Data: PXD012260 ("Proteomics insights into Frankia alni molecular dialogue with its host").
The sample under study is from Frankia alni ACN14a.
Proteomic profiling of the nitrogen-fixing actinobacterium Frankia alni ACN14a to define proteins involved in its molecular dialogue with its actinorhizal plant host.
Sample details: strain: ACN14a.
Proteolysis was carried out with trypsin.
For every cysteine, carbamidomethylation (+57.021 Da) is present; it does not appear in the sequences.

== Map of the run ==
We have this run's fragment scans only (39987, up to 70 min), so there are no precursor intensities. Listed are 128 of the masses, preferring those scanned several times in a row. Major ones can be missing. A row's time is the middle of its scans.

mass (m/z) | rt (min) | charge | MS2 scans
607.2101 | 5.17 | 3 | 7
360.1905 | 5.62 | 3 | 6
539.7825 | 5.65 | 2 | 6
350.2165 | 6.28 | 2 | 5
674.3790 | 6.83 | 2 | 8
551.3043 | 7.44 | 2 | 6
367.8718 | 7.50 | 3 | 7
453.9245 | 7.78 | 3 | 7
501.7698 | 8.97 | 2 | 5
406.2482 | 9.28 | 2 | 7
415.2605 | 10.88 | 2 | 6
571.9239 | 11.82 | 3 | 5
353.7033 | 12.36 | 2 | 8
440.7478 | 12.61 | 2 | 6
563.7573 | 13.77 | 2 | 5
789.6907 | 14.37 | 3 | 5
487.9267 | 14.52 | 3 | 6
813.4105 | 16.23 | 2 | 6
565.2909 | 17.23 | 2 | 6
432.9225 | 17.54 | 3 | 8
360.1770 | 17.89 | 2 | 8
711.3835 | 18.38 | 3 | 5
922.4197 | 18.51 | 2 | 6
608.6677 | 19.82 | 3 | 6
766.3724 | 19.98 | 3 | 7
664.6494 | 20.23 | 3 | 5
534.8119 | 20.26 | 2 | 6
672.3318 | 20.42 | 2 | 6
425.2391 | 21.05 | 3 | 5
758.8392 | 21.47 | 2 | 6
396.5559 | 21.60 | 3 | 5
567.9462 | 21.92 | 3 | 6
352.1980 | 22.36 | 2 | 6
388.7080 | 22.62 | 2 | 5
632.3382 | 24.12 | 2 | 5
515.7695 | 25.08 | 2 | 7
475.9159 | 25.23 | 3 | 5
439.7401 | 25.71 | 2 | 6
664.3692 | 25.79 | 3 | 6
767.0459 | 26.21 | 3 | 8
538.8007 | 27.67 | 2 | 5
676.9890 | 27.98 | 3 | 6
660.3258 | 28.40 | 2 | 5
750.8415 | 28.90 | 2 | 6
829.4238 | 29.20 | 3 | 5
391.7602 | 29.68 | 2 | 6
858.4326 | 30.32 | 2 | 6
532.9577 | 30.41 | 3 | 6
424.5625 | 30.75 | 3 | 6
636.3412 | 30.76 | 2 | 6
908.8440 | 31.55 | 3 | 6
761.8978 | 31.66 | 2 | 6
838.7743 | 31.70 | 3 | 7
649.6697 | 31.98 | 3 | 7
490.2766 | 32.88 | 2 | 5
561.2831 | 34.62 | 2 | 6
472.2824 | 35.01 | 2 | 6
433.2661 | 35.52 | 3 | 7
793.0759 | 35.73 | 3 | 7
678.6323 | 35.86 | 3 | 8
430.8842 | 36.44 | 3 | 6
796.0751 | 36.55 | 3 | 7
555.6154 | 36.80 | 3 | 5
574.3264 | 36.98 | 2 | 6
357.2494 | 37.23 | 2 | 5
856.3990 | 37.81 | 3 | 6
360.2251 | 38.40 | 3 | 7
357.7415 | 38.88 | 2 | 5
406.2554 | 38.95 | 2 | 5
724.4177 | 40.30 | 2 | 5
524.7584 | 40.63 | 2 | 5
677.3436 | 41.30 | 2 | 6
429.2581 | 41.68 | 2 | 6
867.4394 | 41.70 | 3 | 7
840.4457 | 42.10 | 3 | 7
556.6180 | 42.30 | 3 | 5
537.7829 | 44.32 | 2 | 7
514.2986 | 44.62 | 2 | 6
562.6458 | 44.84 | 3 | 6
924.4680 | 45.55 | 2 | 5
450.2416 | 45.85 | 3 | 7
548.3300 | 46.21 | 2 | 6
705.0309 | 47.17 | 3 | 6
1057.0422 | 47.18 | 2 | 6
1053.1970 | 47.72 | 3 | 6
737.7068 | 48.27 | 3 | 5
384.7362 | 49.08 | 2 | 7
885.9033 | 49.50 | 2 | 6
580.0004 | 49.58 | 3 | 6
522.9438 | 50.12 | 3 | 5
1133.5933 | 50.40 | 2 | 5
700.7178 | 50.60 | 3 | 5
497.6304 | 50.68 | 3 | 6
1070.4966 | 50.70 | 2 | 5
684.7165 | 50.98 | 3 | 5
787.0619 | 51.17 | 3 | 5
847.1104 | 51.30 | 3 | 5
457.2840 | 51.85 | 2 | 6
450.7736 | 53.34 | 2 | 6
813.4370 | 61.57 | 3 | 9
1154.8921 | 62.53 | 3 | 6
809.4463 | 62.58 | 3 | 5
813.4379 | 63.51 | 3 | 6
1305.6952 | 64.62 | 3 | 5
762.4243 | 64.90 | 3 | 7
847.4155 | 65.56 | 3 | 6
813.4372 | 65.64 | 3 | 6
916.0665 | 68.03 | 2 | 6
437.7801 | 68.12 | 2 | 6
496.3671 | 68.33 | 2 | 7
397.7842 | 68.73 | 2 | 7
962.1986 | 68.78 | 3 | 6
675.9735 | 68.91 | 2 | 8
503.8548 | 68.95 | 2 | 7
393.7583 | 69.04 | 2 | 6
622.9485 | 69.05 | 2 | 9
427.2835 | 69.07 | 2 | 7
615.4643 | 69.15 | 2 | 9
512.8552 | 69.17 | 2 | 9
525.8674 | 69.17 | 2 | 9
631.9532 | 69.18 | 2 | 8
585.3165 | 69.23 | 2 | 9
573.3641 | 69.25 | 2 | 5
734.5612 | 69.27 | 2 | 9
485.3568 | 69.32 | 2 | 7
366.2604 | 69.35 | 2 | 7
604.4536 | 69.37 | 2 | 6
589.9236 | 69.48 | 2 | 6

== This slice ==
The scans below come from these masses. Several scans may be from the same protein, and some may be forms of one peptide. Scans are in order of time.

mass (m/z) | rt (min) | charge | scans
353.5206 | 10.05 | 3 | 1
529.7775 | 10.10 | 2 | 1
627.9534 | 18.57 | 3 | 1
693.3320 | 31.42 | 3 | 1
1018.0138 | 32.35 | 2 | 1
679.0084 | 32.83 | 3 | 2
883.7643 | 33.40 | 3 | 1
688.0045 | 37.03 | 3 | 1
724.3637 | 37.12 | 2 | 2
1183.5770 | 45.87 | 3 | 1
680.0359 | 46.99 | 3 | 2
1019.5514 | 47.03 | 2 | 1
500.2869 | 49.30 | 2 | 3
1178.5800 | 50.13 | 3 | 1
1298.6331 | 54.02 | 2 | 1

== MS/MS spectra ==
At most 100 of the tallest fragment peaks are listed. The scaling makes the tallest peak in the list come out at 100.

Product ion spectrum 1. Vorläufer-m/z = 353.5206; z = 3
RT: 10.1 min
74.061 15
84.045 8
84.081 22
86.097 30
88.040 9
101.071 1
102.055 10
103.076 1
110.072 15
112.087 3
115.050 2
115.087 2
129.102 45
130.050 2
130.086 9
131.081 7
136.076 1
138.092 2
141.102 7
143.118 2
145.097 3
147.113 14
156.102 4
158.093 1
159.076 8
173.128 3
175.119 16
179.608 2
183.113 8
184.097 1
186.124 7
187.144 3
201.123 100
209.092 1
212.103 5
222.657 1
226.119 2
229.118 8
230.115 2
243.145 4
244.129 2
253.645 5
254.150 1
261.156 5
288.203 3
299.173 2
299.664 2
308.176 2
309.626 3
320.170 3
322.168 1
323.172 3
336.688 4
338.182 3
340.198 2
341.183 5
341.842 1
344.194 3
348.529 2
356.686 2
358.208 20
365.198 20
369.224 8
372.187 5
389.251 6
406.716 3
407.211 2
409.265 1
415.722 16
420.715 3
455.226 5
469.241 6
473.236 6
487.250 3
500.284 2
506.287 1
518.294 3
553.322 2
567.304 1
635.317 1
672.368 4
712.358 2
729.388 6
Candidate: DLTGGKEPNK - confident, 99%
Protein: Chaperone protein DnaK (dnaK, Q0RBC4)
What each peak is: a2+ (201.123) | y1-H2O+ (129.102) | immonium L/I (86.097) | immonium K-NH3 (84.081) | y3+ (358.208) | y7++ (365.198) | y8++ (415.722) | y1++ (74.061) | y1+ (147.113) | immonium E (102.055) | y1-NH3+ (130.086) | a1+ (88.040) | internal-TG (159.076) | b2+ (229.118) | immonium E-H2O (84.045) | internal-GK (186.124) | y2++ (131.081) | y7+ (729.388) | y4-H2O+ (469.241) | internal-PN (212.103) | y2+ (261.156) | y3-NH3+ (341.183) | internal-GGKE (372.187) | y6++ (336.688) | y6+ (672.368) | y2-H2O+ (243.145) | y4+ (487.250) | y8-H2O++ (406.716) | internal-TGGK (344.194) | y8-NH3++ (407.211) | y5-H2O++ (299.173) | y4++ (244.129) | y5-NH3++ (299.664) | y3-H2O+ (340.198) | y5++ (308.176) | internal-GG (115.050) | y3++ (179.608) | y7-NH3++ (356.686) | y7-NH3+ (712.358)

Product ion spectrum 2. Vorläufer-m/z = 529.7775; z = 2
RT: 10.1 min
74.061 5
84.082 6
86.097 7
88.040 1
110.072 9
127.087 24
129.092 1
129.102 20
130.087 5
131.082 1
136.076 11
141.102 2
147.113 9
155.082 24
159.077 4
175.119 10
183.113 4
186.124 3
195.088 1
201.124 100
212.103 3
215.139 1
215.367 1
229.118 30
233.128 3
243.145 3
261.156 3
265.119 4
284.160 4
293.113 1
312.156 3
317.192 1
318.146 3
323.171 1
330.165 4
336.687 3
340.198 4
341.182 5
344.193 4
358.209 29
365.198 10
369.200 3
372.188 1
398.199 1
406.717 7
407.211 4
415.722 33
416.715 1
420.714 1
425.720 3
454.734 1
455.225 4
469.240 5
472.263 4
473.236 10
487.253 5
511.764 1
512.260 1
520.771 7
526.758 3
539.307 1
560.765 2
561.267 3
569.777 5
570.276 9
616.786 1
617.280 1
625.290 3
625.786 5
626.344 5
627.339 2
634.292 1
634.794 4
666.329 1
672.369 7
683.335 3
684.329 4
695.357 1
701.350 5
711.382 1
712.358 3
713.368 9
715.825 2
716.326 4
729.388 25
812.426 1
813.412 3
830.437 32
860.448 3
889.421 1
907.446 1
Same neutral mass as scan 1, in a different charge state and at about the same time. Recurring here: scan 1's y2+, y3+, y4+, y6+, y6++, y7+, y7++ and y8++.
Candidate: DLTGGKEPNK - confident, 99%
Protein: Chaperone protein DnaK (dnaK, Q0RBC4)
What each peak is: a2+ (201.124) | y8++ (415.722) | y8+ (830.437) | b2+ (229.118) | y3+ (358.209) | y7+ (729.388) | y1-H2O+ (129.102) | y7++ (365.198) | y1+ (147.113) | y6+ (672.369) | p-H2O++ (520.771) | y8-H2O++ (406.717) | immonium L/I (86.097) | immonium K-NH3 (84.082) | y1-NH3+ (130.087) | y3-NH3+ (341.182) | immonium T (74.061) | y4-H2O+ (469.240) | b7+ (701.350) | y4+ (487.253) | b3+ (330.165) | internal-TGGK (344.193) | y3-H2O+ (340.198) | internal-TG (159.077) | y8-NH3++ (407.211) | y9++ (472.263) | y2+ (261.156) | internal-PN (212.103) | y7-NH3+ (712.358) | y2-H2O+ (243.145) | b3-H2O+ (312.156) | internal-GK (186.124) | y8-NH3+ (813.412) | y6++ (336.687) | b7-H2O+ (683.335) | internal-TG-CO (131.082) | internal-LT (215.139) | a1+ (88.040) | y8-H2O+ (812.426) | internal-GGKE (372.188) | y7-H2O+ (711.382)
Probable second peptide in the scan: GPYESGSGHSSGLGHR (3+, m/z 528.91): b2+ (155.082) | y1+ (175.119) | b3+ (318.146) | y3+ (369.200) | y5+ (539.307) | y7+ (713.368) | y9+ (907.446)

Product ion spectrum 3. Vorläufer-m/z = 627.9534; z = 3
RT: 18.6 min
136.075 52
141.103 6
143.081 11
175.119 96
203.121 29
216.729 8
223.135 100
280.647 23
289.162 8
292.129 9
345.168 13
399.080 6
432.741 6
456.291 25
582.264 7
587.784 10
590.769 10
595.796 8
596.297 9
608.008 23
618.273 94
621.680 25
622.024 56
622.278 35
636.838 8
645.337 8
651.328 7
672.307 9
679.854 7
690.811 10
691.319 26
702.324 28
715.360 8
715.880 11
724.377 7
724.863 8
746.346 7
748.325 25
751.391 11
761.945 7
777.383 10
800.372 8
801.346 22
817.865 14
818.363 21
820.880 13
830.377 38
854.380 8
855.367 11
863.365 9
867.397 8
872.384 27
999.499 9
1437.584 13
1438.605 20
Candidate: MVRDAEQYAEEDRNR - confident, 99%
Protein: Chaperone protein DnaK (dnaK, Q0RBC4)
What each peak is: y3++ (223.135) | y1+ (175.119) | immonium Y (136.075) | b7+ (830.377) | p-NH3+++ (622.278) | a2+ (203.121) | b6+ (702.324) | y7-NH3+ (872.384) | y12++ (748.325) | y4++ (280.647) | y6-NH3+ (801.346) | y6+ (818.363) | y13-NH3++ (817.865) | y5++ (345.168) | b12+ (1437.584) | y11++ (690.811) | y9++ (590.769) | y5-NH3+ (672.307) | internal-QY (292.129) | y6-H2O+ (800.372) | y2+ (289.162) | y14-NH3++ (867.397) | b14++ (854.380) | y9-NH3++ (582.264)

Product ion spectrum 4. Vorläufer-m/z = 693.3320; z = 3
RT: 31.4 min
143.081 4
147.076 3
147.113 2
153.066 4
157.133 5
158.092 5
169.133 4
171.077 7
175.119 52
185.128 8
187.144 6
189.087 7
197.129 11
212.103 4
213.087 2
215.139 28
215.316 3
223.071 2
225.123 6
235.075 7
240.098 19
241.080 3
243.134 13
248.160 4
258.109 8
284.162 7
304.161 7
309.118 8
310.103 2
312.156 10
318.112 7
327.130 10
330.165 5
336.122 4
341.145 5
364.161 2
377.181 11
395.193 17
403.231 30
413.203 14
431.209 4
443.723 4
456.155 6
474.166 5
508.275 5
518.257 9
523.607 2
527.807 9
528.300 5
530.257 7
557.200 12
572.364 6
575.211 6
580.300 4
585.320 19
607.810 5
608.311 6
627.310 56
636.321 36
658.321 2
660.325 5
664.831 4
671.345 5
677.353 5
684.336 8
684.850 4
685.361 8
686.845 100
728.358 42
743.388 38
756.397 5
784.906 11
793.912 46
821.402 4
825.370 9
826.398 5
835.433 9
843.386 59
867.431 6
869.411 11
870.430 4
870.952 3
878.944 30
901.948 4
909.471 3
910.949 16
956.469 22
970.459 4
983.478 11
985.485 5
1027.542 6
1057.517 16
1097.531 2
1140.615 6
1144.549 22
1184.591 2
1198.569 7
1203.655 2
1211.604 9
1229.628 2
Candidate: EQSM[+15.9949]TITGGSALPRDDIDR - confident, 99%
Protein: Chaperone protein DnaK (dnaK, Q0RBC4)
What each peak is: y13++ (686.845) | y12-H2O++ (627.310) | y1+ (175.119) | y15++ (793.912) | y14++ (743.388) | y12++ (636.321) | y17-CH4SO++ (878.944) | y3+ (403.231) | internal-TI (215.139) | b2-H2O+ (240.098) | y6++ (395.193) | y17++ (910.949) | internal-TI-H2O (197.129) | y7-NH3+ (869.411) | y15-H2O++ (784.906) | b3-H2O+ (327.130) | y4+ (518.257) | y16-CH4SO++ (835.433) | b2+ (258.109) | internal-AL (185.128) | internal-SM[+15.9949] (235.075) | internal-SM[+15.9949]T-H2O (318.112) | y16++ (867.431) | b5-H2O+ (575.211) | internal-TI-CO (187.144) | y11++ M+1 (608.311) | y1-NH3+ (158.092) | y11++ (607.810) | internal-AL-CO (157.133) | b4-H2O+ (474.166) | y7++ (443.723) | internal-SM[+15.9949]T (336.122) | y17-H2O++ (901.948) | b2-NH3+ (241.080)

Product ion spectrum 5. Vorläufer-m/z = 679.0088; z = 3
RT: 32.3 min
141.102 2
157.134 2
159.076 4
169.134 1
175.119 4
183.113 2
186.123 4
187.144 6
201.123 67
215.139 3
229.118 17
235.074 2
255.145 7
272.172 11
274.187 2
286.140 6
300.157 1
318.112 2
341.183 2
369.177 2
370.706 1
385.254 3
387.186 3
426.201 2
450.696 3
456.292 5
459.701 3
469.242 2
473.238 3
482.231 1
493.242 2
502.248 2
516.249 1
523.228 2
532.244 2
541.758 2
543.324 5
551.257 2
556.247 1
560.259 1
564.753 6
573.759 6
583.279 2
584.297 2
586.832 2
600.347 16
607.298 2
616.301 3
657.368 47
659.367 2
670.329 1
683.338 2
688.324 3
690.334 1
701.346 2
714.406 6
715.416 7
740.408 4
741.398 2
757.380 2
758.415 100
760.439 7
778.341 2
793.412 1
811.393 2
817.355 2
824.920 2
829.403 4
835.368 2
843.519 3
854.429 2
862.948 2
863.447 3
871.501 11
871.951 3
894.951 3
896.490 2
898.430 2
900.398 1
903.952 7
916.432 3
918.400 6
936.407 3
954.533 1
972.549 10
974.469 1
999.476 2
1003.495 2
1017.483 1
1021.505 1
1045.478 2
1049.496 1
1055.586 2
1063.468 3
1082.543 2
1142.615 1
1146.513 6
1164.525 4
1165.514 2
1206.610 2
Candidate: DLGTGKEQSM[+15.9949]TITGGSALPR - confident, 99%
Protein: Chaperone protein DnaK (dnaK, Q0RBC4)
What each peak is: y8+ (758.415) | a2+ (201.123) | y7+ (657.368) | b2+ (229.118) | y6+ (600.347) | y9+ (871.501) | y2+ (272.172) | y10+ (972.549) | y2-NH3+ (255.145) | y18++ (903.952) | b11-H2O+ (1146.513) | b3+ (286.140) | b11-H2O++ (573.759) | internal-TI-CO (187.144) | y5+ (543.324) | y4+ (456.292) | y1+ (175.119) | b8+ (829.403) | internal-GT (159.076) | internal-GK (186.123) | b11+ (1164.525) | y8-H2O+ (740.408) | b4+ (387.186) | y3+ (385.254) | y18-H2O++ (894.951) | internal-TI (215.139) | internal-KEQS (473.238) | b9+ (916.432) | b10+ (1063.468) | y18-CH4SO++ (871.951) | b9-H2O+ (898.430) | y12+ (1206.610) | b7-H2O+ (683.338) | internal-SM[+15.9949] (235.074) | b4-H2O+ (369.177) | y11-CH4SO+ (1055.586) | b5-H2O+ (426.201) | b8-H2O+ (811.393) | b10++ (532.244) | y16++ (824.920) | b10-CH4SO+ (999.476) | b7+ (701.346) | y10-H2O+ (954.533) | y8-H2O++ (370.706) | y12-CH4SO+ (1142.615)

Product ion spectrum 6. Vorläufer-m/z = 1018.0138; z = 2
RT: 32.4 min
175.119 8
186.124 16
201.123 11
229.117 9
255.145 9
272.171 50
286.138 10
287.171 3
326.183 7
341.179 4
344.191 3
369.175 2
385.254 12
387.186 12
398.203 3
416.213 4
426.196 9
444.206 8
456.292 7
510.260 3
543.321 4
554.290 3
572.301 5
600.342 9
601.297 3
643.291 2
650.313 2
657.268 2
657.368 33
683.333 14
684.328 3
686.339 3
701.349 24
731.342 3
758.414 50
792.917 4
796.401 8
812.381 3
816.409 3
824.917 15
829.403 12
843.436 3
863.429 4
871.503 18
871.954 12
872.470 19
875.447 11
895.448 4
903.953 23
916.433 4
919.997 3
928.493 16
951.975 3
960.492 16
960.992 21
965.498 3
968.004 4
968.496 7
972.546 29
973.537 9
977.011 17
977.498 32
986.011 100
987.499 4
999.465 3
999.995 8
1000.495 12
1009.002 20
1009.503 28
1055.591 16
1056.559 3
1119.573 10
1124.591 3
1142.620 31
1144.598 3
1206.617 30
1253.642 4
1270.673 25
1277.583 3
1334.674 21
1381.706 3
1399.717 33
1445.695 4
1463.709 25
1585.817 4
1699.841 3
Same neutral mass as scan 5, at another charge and at about the same time. Shared peaks include scan 5's y6+, y7+, y8+, y9+, y10+, y12+, y16++ and y18++.
Candidate: DLGTGKEQSM[+15.9949]TITGGSALPR - confident, 99%
Protein: Chaperone protein DnaK (dnaK, Q0RBC4)
What each peak is: p-CH4SO++ (986.011) | y2+ (272.171) | y8+ (758.414) | y7+ (657.368) | y14-CH4SO+ (1399.717) | y12-CH4SO+ (1142.620) | y12+ (1206.617) | y10+ (972.546) | p-NH3++ (1009.503) | y13-CH4SO+ (1270.673) | y14+ (1463.709) | b7+ (701.349) | y18++ (903.953) | y13+ (1334.674) | y19++ M+1 (960.992) | p-H2O++ (1009.002) | y9+ (871.503) | y19-CH4SO++ (928.493) | y19++ (960.492) | internal-GK (186.124) | y16++ (824.917) | b7-H2O+ (683.333) | b8+ (829.403) | y3+ (385.254) | y18-CH4SO++ (871.954) | b4+ (387.186) | a2+ (201.123) | y17++ (875.447) | b3+ (286.138) | y11+ (1119.573) | y6+ (600.342) | y2-NH3+ (255.145) | b2+ (229.117) | b5-H2O+ (426.196) | y1+ (175.119) | y15++ (796.401) | b5+ (444.206) | y4+ (456.292) | b6+ (572.301) | y14-H2O+ (1445.695) | y5+ (543.321) | y18-NH3++ (895.448) | a5+ (416.213) | y16-CH4SO++ (792.917) | b9+ (916.433) | y16-NH3++ (816.409) | internal-TGK (287.171) | b8-NH3+ (812.381) | internal-GTGK (344.191) | b6-H2O+ (554.290) | y19-NH3++ (951.975) | b10-CH4SO+ (999.465) | b18-CH4SO+ (1699.841) | y17-CH4SO++ (843.436) | b4-H2O+ (369.175)

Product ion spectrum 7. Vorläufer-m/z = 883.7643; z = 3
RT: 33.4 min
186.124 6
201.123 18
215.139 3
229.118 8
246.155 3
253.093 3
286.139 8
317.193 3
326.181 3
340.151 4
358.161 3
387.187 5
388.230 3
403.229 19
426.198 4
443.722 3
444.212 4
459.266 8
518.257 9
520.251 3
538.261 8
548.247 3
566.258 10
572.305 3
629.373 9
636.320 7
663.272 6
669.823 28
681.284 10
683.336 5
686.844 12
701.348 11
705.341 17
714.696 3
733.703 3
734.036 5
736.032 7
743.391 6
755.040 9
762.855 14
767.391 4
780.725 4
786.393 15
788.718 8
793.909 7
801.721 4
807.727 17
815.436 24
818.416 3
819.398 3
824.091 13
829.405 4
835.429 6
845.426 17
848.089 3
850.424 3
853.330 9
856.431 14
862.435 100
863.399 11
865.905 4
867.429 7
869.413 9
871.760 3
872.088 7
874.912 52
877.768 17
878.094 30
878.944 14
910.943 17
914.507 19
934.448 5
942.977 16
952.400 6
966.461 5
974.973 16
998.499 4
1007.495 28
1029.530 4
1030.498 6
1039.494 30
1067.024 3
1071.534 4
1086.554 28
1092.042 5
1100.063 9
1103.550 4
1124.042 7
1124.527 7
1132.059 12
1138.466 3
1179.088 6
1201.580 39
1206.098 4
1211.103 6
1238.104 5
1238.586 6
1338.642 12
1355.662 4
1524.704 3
Compared with scan 4, the neutral mass is about 571.30 Da heavier. The peaks in common include scan 4's y4+, y7++, y12++, y13++, y14++, y15++, y16++ and y17++. Moved by the same mass: that scan's b2+ to 829.405 (b8+ here).
Candidate: DLGTGKEQSM[+15.9949]TITGGSALPRDDIDR - confident, 99%
Protein: Chaperone protein DnaK (dnaK, Q0RBC4)
What each peak is: p-CH4SO+++ (862.435) | p-NH3+++ (878.094) | y19++ (1039.494) | y19-CH4SO++ (1007.495) | y3+ (403.229) | a2+ (201.123) | y24+++ (845.426) | y23+++ (807.727) | y17++ (910.943) | p-H2O+++ (877.768) | y18-CH4SO++ (942.977) | y18++ (974.973) | y17-CH4SO++ (878.944) | y21++ (1132.059) | y13++ (686.844) | b7+ (701.348) | y4+ (518.257) | y7-NH3+ (869.413) | y22+++ (788.718) | b3+ (286.139) | b2+ (229.118) | y15++ (793.909) | b22++ (1124.042) | y12++ (636.320) | y16++ (867.429) | y14++ (743.391) | y16-CH4SO++ (835.429) | y19-H2O++ (1030.498) | b4+ (387.187) | y18-NH3++ (966.461) | b7-H2O+ (683.336) | b5-H2O+ (426.198) | b8+ (829.405) | y13-NH3+ (1355.662) | y20++ (1103.550) | b5+ (444.212) | b6+ (572.305) | y7++ (443.722)

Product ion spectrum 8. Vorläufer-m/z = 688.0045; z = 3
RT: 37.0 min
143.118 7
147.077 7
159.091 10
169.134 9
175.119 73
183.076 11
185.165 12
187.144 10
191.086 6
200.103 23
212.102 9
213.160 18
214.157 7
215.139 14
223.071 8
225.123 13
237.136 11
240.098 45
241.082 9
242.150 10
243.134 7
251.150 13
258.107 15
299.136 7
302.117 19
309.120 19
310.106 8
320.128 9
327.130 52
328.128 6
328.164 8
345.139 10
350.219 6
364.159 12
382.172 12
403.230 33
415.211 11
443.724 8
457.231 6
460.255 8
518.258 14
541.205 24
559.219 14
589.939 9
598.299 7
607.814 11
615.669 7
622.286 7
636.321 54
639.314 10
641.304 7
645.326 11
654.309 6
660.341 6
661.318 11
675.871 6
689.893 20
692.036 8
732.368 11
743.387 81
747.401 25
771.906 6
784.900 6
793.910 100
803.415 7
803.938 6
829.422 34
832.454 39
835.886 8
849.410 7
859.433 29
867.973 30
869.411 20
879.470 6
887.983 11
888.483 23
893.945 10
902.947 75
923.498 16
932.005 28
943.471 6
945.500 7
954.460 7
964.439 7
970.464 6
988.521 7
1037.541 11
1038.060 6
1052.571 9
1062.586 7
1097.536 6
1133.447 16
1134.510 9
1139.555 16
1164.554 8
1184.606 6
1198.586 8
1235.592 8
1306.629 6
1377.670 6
Compared with scan 4, this peptide measures about 15.98 Da lighter. Shared peaks include that scan's y1+, y3+, y4+, y7++, y11++, y12++, y14++ and y15++. Shifted by that mass, divided by the ion's charge: scan 4's y16++ to 859.433, y17++ to 902.947.
Candidate: EQSMTITGGSALPRDDIDR - fairly confident, 90%
Protein: Chaperone protein DnaK (dnaK, Q0RBC4)
What each peak is: y15++ (793.910) | y14++ (743.387) | y17++ (902.947) | y1+ (175.119) | y12++ (636.321) | b3-H2O+ (327.130) | b2-H2O+ (240.098) | y3+ (403.230) | y16++ (859.433) | y7-NH3+ (869.411) | internal-SMT-H2O (302.117) | b2+ (258.107) | internal-TI (215.139) | b5-H2O+ (559.219) | y4+ (518.258) | y11++ (607.814) | y17-H2O++ (893.945) | b3+ (345.139) | internal-TI-CO (187.144) | internal-SMT (320.128) | b2-NH3+ (241.082) | y7++ (443.724) | y15-H2O++ (784.900)

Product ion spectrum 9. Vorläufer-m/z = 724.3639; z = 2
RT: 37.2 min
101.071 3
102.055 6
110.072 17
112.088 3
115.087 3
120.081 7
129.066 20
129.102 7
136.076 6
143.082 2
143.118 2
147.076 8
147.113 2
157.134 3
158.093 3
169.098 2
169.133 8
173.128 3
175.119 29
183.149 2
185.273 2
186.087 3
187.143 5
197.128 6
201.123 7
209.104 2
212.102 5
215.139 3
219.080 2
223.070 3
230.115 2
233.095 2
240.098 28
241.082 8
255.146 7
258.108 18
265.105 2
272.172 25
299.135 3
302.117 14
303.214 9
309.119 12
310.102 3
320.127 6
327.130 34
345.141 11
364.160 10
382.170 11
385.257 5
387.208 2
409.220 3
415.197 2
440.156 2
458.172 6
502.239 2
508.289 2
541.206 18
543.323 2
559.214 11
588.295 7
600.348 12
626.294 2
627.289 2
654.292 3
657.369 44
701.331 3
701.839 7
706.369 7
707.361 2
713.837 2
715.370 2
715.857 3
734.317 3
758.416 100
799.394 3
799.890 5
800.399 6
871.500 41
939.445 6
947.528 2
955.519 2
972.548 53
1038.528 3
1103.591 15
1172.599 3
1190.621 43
Compared with scan 8, this peptide measures about 614.28 Da lighter. Shared peaks include that scan's b2+, b3+ and y1+.
Candidate: EQSMTITGGSALPR - confident, 99%
Protein: Chaperone protein DnaK (dnaK, Q0RBC4)
What each peak is: y8+ (758.416) | y10+ (972.548) | y7+ (657.369) | y12+ (1190.621) | y9+ (871.500) | b3-H2O+ (327.130) | y1+ (175.119) | b2-H2O+ (240.098) | y2+ (272.172) | b2+ (258.108) | y11+ (1103.591) | internal-SMT-H2O (302.117) | y6+ (600.348) | b3+ (345.141) | b5-H2O+ (559.214) | b2-NH3+ (241.082) | y2-NH3+ (255.146) | b4-H2O+ (458.172) | internal-SMT (320.127) | a1+ (102.055) | internal-TI-H2O (197.128) | y3+ (385.257) | internal-TI-CO (187.143) | p-NH3++ (715.857) | immonium Q (101.071) | y1-NH3+ (158.093) | internal-TI (215.139) | immonium R-NH3 (112.088) | internal-MT (233.095) | y10-NH3+ (955.519) | internal-SM (219.080) | a2+ (230.115) | y5+ (543.323)

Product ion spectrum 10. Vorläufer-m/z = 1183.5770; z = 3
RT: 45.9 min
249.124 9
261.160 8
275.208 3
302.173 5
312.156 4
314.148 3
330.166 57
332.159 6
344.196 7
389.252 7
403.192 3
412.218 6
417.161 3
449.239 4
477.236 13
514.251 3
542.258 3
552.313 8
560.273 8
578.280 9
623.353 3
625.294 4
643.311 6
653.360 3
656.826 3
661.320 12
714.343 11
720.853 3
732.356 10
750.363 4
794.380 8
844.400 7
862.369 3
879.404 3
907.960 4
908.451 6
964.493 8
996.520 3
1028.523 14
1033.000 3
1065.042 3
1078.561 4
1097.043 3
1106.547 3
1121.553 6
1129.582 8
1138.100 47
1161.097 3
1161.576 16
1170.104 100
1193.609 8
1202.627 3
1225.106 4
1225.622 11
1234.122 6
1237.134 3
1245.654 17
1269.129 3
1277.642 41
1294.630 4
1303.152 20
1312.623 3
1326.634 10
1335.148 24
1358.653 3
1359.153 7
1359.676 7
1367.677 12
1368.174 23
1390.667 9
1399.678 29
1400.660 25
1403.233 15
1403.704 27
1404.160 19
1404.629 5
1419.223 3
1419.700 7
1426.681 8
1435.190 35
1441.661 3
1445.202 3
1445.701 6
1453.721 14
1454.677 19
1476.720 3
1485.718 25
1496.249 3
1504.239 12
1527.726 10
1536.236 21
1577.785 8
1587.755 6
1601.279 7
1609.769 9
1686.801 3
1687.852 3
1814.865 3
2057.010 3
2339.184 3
Candidate: SEIFTTAEDSQPSVQIQVFQGEREM[+15.9949]AAYNKK at M+1 - confident, 99%
Protein: Chaperone protein DnaK (dnaK, Q0RBC4)
What each peak is: y20++ (1170.104) | b3+ (330.166) | y20-CH4SO++ (1138.100) | y22++ (1277.642) | y25++ (1435.190) | y24++ (1399.678) | y26++ (1485.718) | y23++ (1335.148) | y24-CH4SO++ M+1 (1368.174) | y27++ (1536.236) | y23-CH4SO++ (1303.152) | b26-NH3++ (1454.677) | y20-NH3++ (1161.576) | y26-CH4SO++ (1453.721) | y17++ (1028.523) | b4+ (477.236) | y24-CH4SO++ (1367.677) | y27-CH4SO++ (1504.239) | b6-H2O+ (661.320) | y21-NH3++ (1225.622) | y27-NH3++ (1527.726) | y23-NH3++ (1326.634) | b7-H2O+ (732.356) | b5+ (578.280) | y28++ (1609.769) | internal-FT (249.124) | y24-H2O++ (1390.667) | y25-NH3++ (1426.681) | y13++ (794.380) | y28-CH4SO++ (1577.785) | b5-H2O+ (560.273) | y4+ (552.313) | y16++ (964.493) | internal-IF (261.160) | y3+ (389.252) | y28-NH3++ (1601.279) | y21++ (1234.122) | y13+ (1587.755) | internal-QPSV (412.218) | y19++ (1121.553) | a3+ (302.173) | y15++ (907.960) | a4+ (449.239) | y11-H2O+ (1294.630) | b3-H2O+ (312.156) | b7+ (750.363) | y21-H2O++ (1225.106) | internal-TAED (417.161) | y26-H2O++ (1476.720) | y5+ (623.353) | y17-CH4SO++ (996.520) | y12++ (720.853) | y20-H2O++ (1161.097) | y14+ (1686.801) | internal-PSVQIQ (653.360) | y11+ (1312.623) | y15+ (1814.865) | y22-NH3++ (1269.129) | y2+ (275.208) | y20+ (2339.184) | y11++ (656.826) | b8+ (879.404)

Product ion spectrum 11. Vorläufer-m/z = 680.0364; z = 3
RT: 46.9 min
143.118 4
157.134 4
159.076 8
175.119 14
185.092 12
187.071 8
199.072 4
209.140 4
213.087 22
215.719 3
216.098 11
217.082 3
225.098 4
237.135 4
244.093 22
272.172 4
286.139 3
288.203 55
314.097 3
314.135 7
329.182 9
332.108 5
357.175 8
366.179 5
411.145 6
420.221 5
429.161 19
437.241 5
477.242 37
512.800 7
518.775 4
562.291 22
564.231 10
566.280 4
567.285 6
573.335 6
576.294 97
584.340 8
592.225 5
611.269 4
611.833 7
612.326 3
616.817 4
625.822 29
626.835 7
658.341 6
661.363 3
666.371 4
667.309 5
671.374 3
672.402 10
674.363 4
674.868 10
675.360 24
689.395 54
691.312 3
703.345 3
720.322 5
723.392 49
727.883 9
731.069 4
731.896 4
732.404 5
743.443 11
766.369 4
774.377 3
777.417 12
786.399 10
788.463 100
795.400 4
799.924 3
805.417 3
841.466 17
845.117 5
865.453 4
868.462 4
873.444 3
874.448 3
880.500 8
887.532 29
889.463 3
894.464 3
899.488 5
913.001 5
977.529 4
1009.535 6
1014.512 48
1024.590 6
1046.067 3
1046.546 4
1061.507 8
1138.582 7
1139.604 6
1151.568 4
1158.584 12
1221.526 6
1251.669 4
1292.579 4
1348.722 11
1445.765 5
Candidate: DAGIKVSDIDHVVLVGGSTR - confident, 99%
Protein: Chaperone protein DnaK (dnaK, Q0RBC4)
What each peak is: y8+ (788.463) | b11++ (576.294) | y7+ (689.395) | b14-NH3++ (723.392) | b10+ (1014.512) | y5+ (477.242) | y9+ (887.532) | b12++ (625.822) | b13++ (675.360) | b3+ (244.093) | y16++ (841.466) | y1+ (175.119) | y15++ (777.417) | a3+ (216.098) | b8+ (786.399) | y14++ (727.883) | b6+ (584.340) | b2+ (187.071) | a2+ (159.076) | b4+ (357.175) | y10++ (512.800) | b11-H2O++ (567.285) | y10+ (1024.590) | b9+ (899.488) | b14++ M+1 (732.404) | b14-NH3+ (1445.765) | y4+ (420.221) | internal-IDH (366.179) | internal-HV (237.135) | internal-HV-CO (209.140) | b11+ (1151.568) | b14++ (731.896) | p-NH3+++ (674.363) | b12-H2O++ (616.817) | b7+ (671.374)
Probable second peptide in the scan: TNLDGVFACGDVVDHTYR (3+, m/z 680.31): b3+ (329.182) | y5+ (691.312) | y9+ (1061.507) | y10+ (1221.526)

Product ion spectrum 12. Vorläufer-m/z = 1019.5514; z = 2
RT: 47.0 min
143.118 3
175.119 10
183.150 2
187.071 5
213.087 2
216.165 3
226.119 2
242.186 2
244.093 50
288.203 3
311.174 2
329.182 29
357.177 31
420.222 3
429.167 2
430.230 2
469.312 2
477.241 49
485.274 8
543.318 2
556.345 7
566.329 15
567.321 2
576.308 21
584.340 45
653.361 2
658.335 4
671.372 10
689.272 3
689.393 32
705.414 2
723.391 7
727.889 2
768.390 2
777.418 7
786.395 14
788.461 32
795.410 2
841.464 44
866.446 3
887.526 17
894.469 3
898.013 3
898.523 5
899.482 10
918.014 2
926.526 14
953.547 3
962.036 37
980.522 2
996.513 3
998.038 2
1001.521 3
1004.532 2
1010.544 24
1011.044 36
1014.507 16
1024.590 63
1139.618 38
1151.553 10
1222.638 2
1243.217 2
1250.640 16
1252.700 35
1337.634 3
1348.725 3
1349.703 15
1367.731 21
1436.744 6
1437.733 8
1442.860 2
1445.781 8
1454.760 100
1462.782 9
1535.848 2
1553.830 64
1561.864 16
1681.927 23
Same neutral mass as scan 11, in a different charge state and at about the same time. Shared peaks include scan 11's y5+, y7+, y8+, y9+, y10+, y14++, y15++ and y16++.
Candidate: DAGIKVSDIDHVVLVGGSTR - confident, 99%
Protein: Chaperone protein DnaK (dnaK, Q0RBC4)
What each peak is: y14+ (1454.760) | y15+ (1553.830) | y10+ (1024.590) | b3+ (244.093) | y5+ (477.241) | b6+ (584.340) | y16++ (841.464) | y11+ (1139.618) | y19++ (962.036) | p-NH3++ (1011.044) | y12+ (1252.700) | y7+ (689.393) | y8+ (788.461) | b4+ (357.177) | a4+ (329.182) | p-H2O++ (1010.544) | y16+ (1681.927) | y6+ (576.308) | y13+ (1367.731) | y9+ (887.526) | b12+ (1250.640) | b15+ (1561.864) | b10+ (1014.507) | b13+ (1349.703) | b6-H2O+ (566.329) | b8+ (786.395) | y18++ (926.526) | y1+ (175.119) | b9+ (899.482) | b7+ (671.372) | b14+ (1462.782) | y14-NH3+ (1437.733) | b5+ (485.274) | a6+ (556.345) | b14-NH3++ (723.391) | y15++ (777.418) | y14-H2O+ (1436.744) | b2+ (187.071) | y4+ (420.222) | y17++ (898.013) | internal-KVSD (430.230) | internal-IK (242.186) | a12+ (1222.638) | y18-NH3++ (918.014) | b7-H2O+ (653.361) | y14++ (727.889) | b8-H2O+ (768.390)

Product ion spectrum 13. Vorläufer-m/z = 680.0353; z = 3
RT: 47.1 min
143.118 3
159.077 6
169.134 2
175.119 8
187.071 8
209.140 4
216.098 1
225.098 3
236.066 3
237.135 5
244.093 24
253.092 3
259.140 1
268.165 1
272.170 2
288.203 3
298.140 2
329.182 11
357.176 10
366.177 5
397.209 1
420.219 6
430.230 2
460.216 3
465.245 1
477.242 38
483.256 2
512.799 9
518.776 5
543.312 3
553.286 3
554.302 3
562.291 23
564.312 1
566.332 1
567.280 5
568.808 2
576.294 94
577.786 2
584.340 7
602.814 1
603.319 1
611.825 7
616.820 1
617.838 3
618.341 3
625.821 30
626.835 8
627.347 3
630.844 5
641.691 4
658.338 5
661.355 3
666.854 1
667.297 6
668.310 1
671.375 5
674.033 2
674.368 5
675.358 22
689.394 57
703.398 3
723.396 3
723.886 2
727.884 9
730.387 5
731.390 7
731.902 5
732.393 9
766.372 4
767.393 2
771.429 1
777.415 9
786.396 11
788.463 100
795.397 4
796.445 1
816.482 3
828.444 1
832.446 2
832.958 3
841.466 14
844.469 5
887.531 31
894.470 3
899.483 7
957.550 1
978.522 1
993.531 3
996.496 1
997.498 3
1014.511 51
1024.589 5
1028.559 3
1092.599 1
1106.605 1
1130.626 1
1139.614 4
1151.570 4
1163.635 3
Same precursor as scan 11 and at about the same time. The peaks in common include that scan's y7+, y8+, y9+, y10+, y10++, y14++, y15++ and y16++.
Candidate: DAGIKVSDIDHVVLVGGSTR - confident, 99%
Protein: Chaperone protein DnaK (dnaK, Q0RBC4)
What each peak is: y8+ (788.463) | y7+ (689.394) | b10+ (1014.511) | y5+ (477.242) | y9+ (887.531) | b12++ (625.821) | b3+ (244.093) | b13++ (675.358) | y16++ (841.466) | b8+ (786.396) | a4+ (329.182) | b4+ (357.176) | y15++ (777.415) | y14++ (727.884) | y10++ (512.799) | y1+ (175.119) | b2+ (187.071) | b6+ (584.340) | b9+ (899.483) | a2+ (159.077) | y4+ (420.219) | y10+ (1024.589) | p-H2O+++ M+1 (674.368) | internal-IDH (366.177) | b7+ (671.375) | b11-H2O++ (567.280) | b14++ (731.902) | internal-HV (237.135) | y11+ (1139.614) | b11+ (1151.570) | internal-HV-CO (209.140) | y19+++ (641.691) | internal-DH-CO (225.098) | y12-NH3++ (618.341) | internal-DH (253.092) | y5-NH3+ (460.216) | y16-NH3++ (832.958) | p-H2O+++ (674.033) | internal-KVSD (430.230) | internal-IDHV (465.245) | y8-NH3+ (771.429) | y2-NH3+ (259.140) | b12-H2O++ (616.820) | b10-H2O+ (996.496) | b6-H2O+ (566.332) | a3+ (216.098)

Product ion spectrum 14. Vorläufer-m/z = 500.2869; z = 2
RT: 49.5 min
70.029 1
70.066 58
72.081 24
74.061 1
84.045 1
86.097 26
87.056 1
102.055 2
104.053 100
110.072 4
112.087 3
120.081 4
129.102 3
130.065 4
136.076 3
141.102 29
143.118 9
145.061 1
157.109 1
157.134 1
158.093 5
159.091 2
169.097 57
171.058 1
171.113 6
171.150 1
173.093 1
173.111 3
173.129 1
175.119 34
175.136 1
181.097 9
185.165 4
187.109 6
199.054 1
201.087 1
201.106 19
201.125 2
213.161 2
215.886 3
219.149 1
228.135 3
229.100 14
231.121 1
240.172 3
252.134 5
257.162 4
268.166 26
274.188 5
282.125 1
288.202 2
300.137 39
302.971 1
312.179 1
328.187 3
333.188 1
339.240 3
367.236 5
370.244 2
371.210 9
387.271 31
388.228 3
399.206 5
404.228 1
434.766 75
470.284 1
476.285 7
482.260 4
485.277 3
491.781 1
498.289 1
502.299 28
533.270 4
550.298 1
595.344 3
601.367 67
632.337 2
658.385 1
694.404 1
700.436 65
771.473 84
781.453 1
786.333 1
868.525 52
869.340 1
Candidate: MPAVVDLVR - confident, 99%
Protein: Chaperone protein DnaK (dnaK, Q0RBC4)
What each peak is: immonium M (104.053) | y7+ (771.473) | y8++ (434.766) | y5+ (601.367) | y6+ (700.436) | immonium P (70.066) | internal-PA (169.097) | y8+ (868.525) | b3+ (300.137) | y1+ (175.119) | y3+ (387.271) | internal-PA-CO (141.102) | y4+ (502.299) | immonium L/I (86.097) | internal-PAV (268.166) | immonium V (72.081) | a2+ (201.106) | b2+ (229.100) | a4+ (371.210) | internal-AV-CO (143.118) | internal-AV (171.113) | internal-PAVV (367.236) | b4+ (399.206) | y2+ (274.188) | y1-NH3+ (158.093) | y2-NH3+ (257.162) | internal-PAVVD (482.260) | internal-LV-CO (185.165) | y4-NH3+ (485.277) | internal-VDL (328.187) | immonium R-NH3 (112.087) | internal-PAVVDL (595.344) | internal-LV (213.161) | y3-NH3+ (370.244) | b3-H2O+ (282.125) | y1-H2O+ (157.109)

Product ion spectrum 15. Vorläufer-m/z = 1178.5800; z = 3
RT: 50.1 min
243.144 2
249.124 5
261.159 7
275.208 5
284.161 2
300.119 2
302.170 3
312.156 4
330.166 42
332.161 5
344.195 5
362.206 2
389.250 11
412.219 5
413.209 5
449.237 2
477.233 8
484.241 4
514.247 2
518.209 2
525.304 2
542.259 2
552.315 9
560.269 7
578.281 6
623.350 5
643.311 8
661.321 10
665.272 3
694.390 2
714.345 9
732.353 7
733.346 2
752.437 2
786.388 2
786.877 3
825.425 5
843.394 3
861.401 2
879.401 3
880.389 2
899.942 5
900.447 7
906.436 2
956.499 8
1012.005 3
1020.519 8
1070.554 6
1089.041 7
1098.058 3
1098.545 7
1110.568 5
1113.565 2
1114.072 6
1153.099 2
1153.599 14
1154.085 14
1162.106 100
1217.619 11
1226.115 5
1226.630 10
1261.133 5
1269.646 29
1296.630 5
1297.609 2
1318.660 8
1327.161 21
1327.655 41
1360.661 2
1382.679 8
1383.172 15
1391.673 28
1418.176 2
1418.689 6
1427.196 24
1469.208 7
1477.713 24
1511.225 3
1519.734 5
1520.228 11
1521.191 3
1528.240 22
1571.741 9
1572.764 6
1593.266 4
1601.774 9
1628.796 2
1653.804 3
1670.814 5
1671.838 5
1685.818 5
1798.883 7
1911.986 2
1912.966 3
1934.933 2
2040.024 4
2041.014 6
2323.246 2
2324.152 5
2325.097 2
Candidate: SEIFTTAEDSQPSVQIQVFQGEREMAAYNKK at M+2 - confident, 99%
Protein: Chaperone protein DnaK (dnaK, Q0RBC4)
What each peak is: y20++ (1162.106) | b3+ (330.166) | y23++ M+1 (1327.655) | y22++ (1269.646) | y24++ (1391.673) | y25++ (1427.196) | y26++ (1477.713) | y27++ (1528.240) | y23++ (1327.161) | y24-NH3++ (1383.172) | y20-NH3++ (1153.599) | y27-NH3++ M+1 (1520.228) | y21-NH3++ (1217.619) | y3+ (389.250) | b6-H2O+ (661.321) | y13+ (1571.741) | y4+ (552.315) | y28++ (1601.774) | y17++ (1020.519) | b4+ (477.233) | y16++ (956.499) | y23-NH3++ (1318.660) | y24-H2O++ (1382.679) | b5-H2O+ (560.269) | y15++ M+1 (900.447) | b7-H2O+ (732.353) | y26-NH3++ (1469.208) | y15+ (1798.883) | internal-IF (261.159) | y19++ M+1 (1114.072) | b5+ (578.281) | y25-NH3++ (1418.689) | y17+ M+1 (2041.014) | y11+ (1296.630) | y27-NH3++ (1519.734) | y14+ (1670.814) | internal-QPSV (412.219) | y5+ (623.350) | y7+ (825.425) | y2+ (275.208) | y21++ (1226.115) | y9+ (1110.568) | y15++ (899.942) | internal-IFT-H2O (344.195) | internal-FT (249.124) | y22-NH3++ (1261.133) | y28-NH3++ (1593.266) | b3-H2O+ (312.156) | y17+ (2040.024) | y14-NH3+ (1653.804) | a3+ (302.170) | y17-NH3++ (1012.005) | b8+ (879.401) | internal-PSV (284.161) | a4+ (449.237) | y13++ (786.388) | y6+ (694.390) | y25-H2O++ (1418.176) | internal-NK (243.144) | y20-H2O++ (1153.099) | internal-IFT (362.206) | y16+ (1911.986) | internal-PSVQI (525.304) | y19++ (1113.565) | b8-H2O+ (861.401)

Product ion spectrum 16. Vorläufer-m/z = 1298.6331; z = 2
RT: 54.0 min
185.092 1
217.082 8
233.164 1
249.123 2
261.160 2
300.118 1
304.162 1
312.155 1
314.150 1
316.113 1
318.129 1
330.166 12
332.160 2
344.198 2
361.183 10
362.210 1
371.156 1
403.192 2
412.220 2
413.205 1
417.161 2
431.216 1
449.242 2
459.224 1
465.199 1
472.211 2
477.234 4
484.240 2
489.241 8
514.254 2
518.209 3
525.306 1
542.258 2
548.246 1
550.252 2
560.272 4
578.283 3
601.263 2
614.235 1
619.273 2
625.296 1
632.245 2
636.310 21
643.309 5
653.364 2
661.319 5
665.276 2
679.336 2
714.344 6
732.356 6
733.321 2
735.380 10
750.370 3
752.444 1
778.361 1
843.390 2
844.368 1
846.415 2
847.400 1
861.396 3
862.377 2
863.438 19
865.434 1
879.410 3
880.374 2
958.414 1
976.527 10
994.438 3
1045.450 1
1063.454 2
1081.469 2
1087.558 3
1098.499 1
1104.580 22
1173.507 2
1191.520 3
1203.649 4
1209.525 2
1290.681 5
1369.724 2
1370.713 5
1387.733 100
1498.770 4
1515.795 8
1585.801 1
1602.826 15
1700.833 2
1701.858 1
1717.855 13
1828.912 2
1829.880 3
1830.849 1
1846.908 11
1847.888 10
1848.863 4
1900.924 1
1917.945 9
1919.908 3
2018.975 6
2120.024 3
Candidate: SEIFTTAEDSQPSVQIQVFQGER - confident, 99%
Protein: Chaperone protein DnaK (dnaK, Q0RBC4)
What each peak is: y12+ (1387.733) | y9+ (1104.580) | y5+ (636.310) | y7+ (863.438) | y14+ (1602.826) | y15+ (1717.855) | b3+ (330.166) | y16+ (1846.908) | y6+ (735.380) | y8+ (976.527) | y3+ (361.183) | y17+ (1917.945) | b2+ (217.082) | y4+ (489.241) | y13+ (1515.795) | b7-H2O+ (732.356) | y18+ (2018.975) | b6-H2O+ (661.319) | y12-NH3+ (1370.713) | y11+ (1290.681) | y10+ (1203.649) | y13-NH3+ (1498.770) | b4+ (477.234) | b5-H2O+ (560.272) | b5+ (578.283) | b8-H2O+ (861.396) | y19+ (2120.024) | y9-NH3+ (1087.558) | b9+ (994.438) | b7+ (750.370) | b11-H2O+ (1191.520) | b8+ (879.410) | y16-NH3+ (1829.880) | y12-H2O+ (1369.724) | b10+ (1081.469) | b10-H2O+ (1063.454) | y7-NH3+ (846.415) | internal-TAED (417.161) | b6+ (679.336) | internal-FT (249.123) | internal-IFT-H2O (344.198) | y15-NH3+ (1700.833) | b11+ (1209.525) | internal-IF (261.160) | internal-PSVQIQ (653.364) | a4+ (449.242) | internal-QPSV (412.220) | y4-NH3+ (472.211) | y14-NH3+ (1585.801) | b3-H2O+ (312.155) | internal-PSVQI (525.306) | internal-PS (185.092) | internal-IF-CO (233.164) | internal-IFT (362.210) | y2+ (304.162) | internal-AED (316.113) | b4-H2O+ (459.224)

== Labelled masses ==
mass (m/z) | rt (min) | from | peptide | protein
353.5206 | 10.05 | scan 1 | DLTGGKEPNK | dnaK
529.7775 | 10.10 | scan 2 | DLTGGKEPNK | dnaK
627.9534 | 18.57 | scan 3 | MVRDAEQYAEEDRNR | dnaK
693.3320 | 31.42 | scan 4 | EQSM[+15.9949]TITGGSALPRDDIDR | dnaK
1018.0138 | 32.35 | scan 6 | DLGTGKEQSM[+15.9949]TITGGSALPR | dnaK
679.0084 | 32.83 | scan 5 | DLGTGKEQSM[+15.9949]TITGGSALPR | dnaK
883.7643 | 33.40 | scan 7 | DLGTGKEQSM[+15.9949]TITGGSALPRDDIDR | dnaK
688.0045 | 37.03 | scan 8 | EQSMTITGGSALPRDDIDR | dnaK
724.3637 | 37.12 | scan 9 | EQSMTITGGSALPR | dnaK
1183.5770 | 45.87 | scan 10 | SEIFTTAEDSQPSVQIQVFQGEREM[+15.9949]AAYNKK at M+1 | dnaK
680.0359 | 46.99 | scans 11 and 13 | DAGIKVSDIDHVVLVGGSTR | dnaK
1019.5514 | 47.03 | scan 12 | DAGIKVSDIDHVVLVGGSTR | dnaK
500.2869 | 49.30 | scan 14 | MPAVVDLVR | dnaK
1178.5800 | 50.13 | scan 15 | SEIFTTAEDSQPSVQIQVFQGEREMAAYNKK at M+2 | dnaK
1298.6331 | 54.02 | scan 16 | SEIFTTAEDSQPSVQIQVFQGER | dnaK

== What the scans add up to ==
- Scans 1, 2, 3, 4, 5, 6, 7, 8, 9, 10, 11, 12, 13, 14, 15 and 16: 10 peptides of Chaperone protein DnaK (dnaK, Q0RBC4). These scans cover residues 298-336, 396-426 and 463-502 of its 609 residues.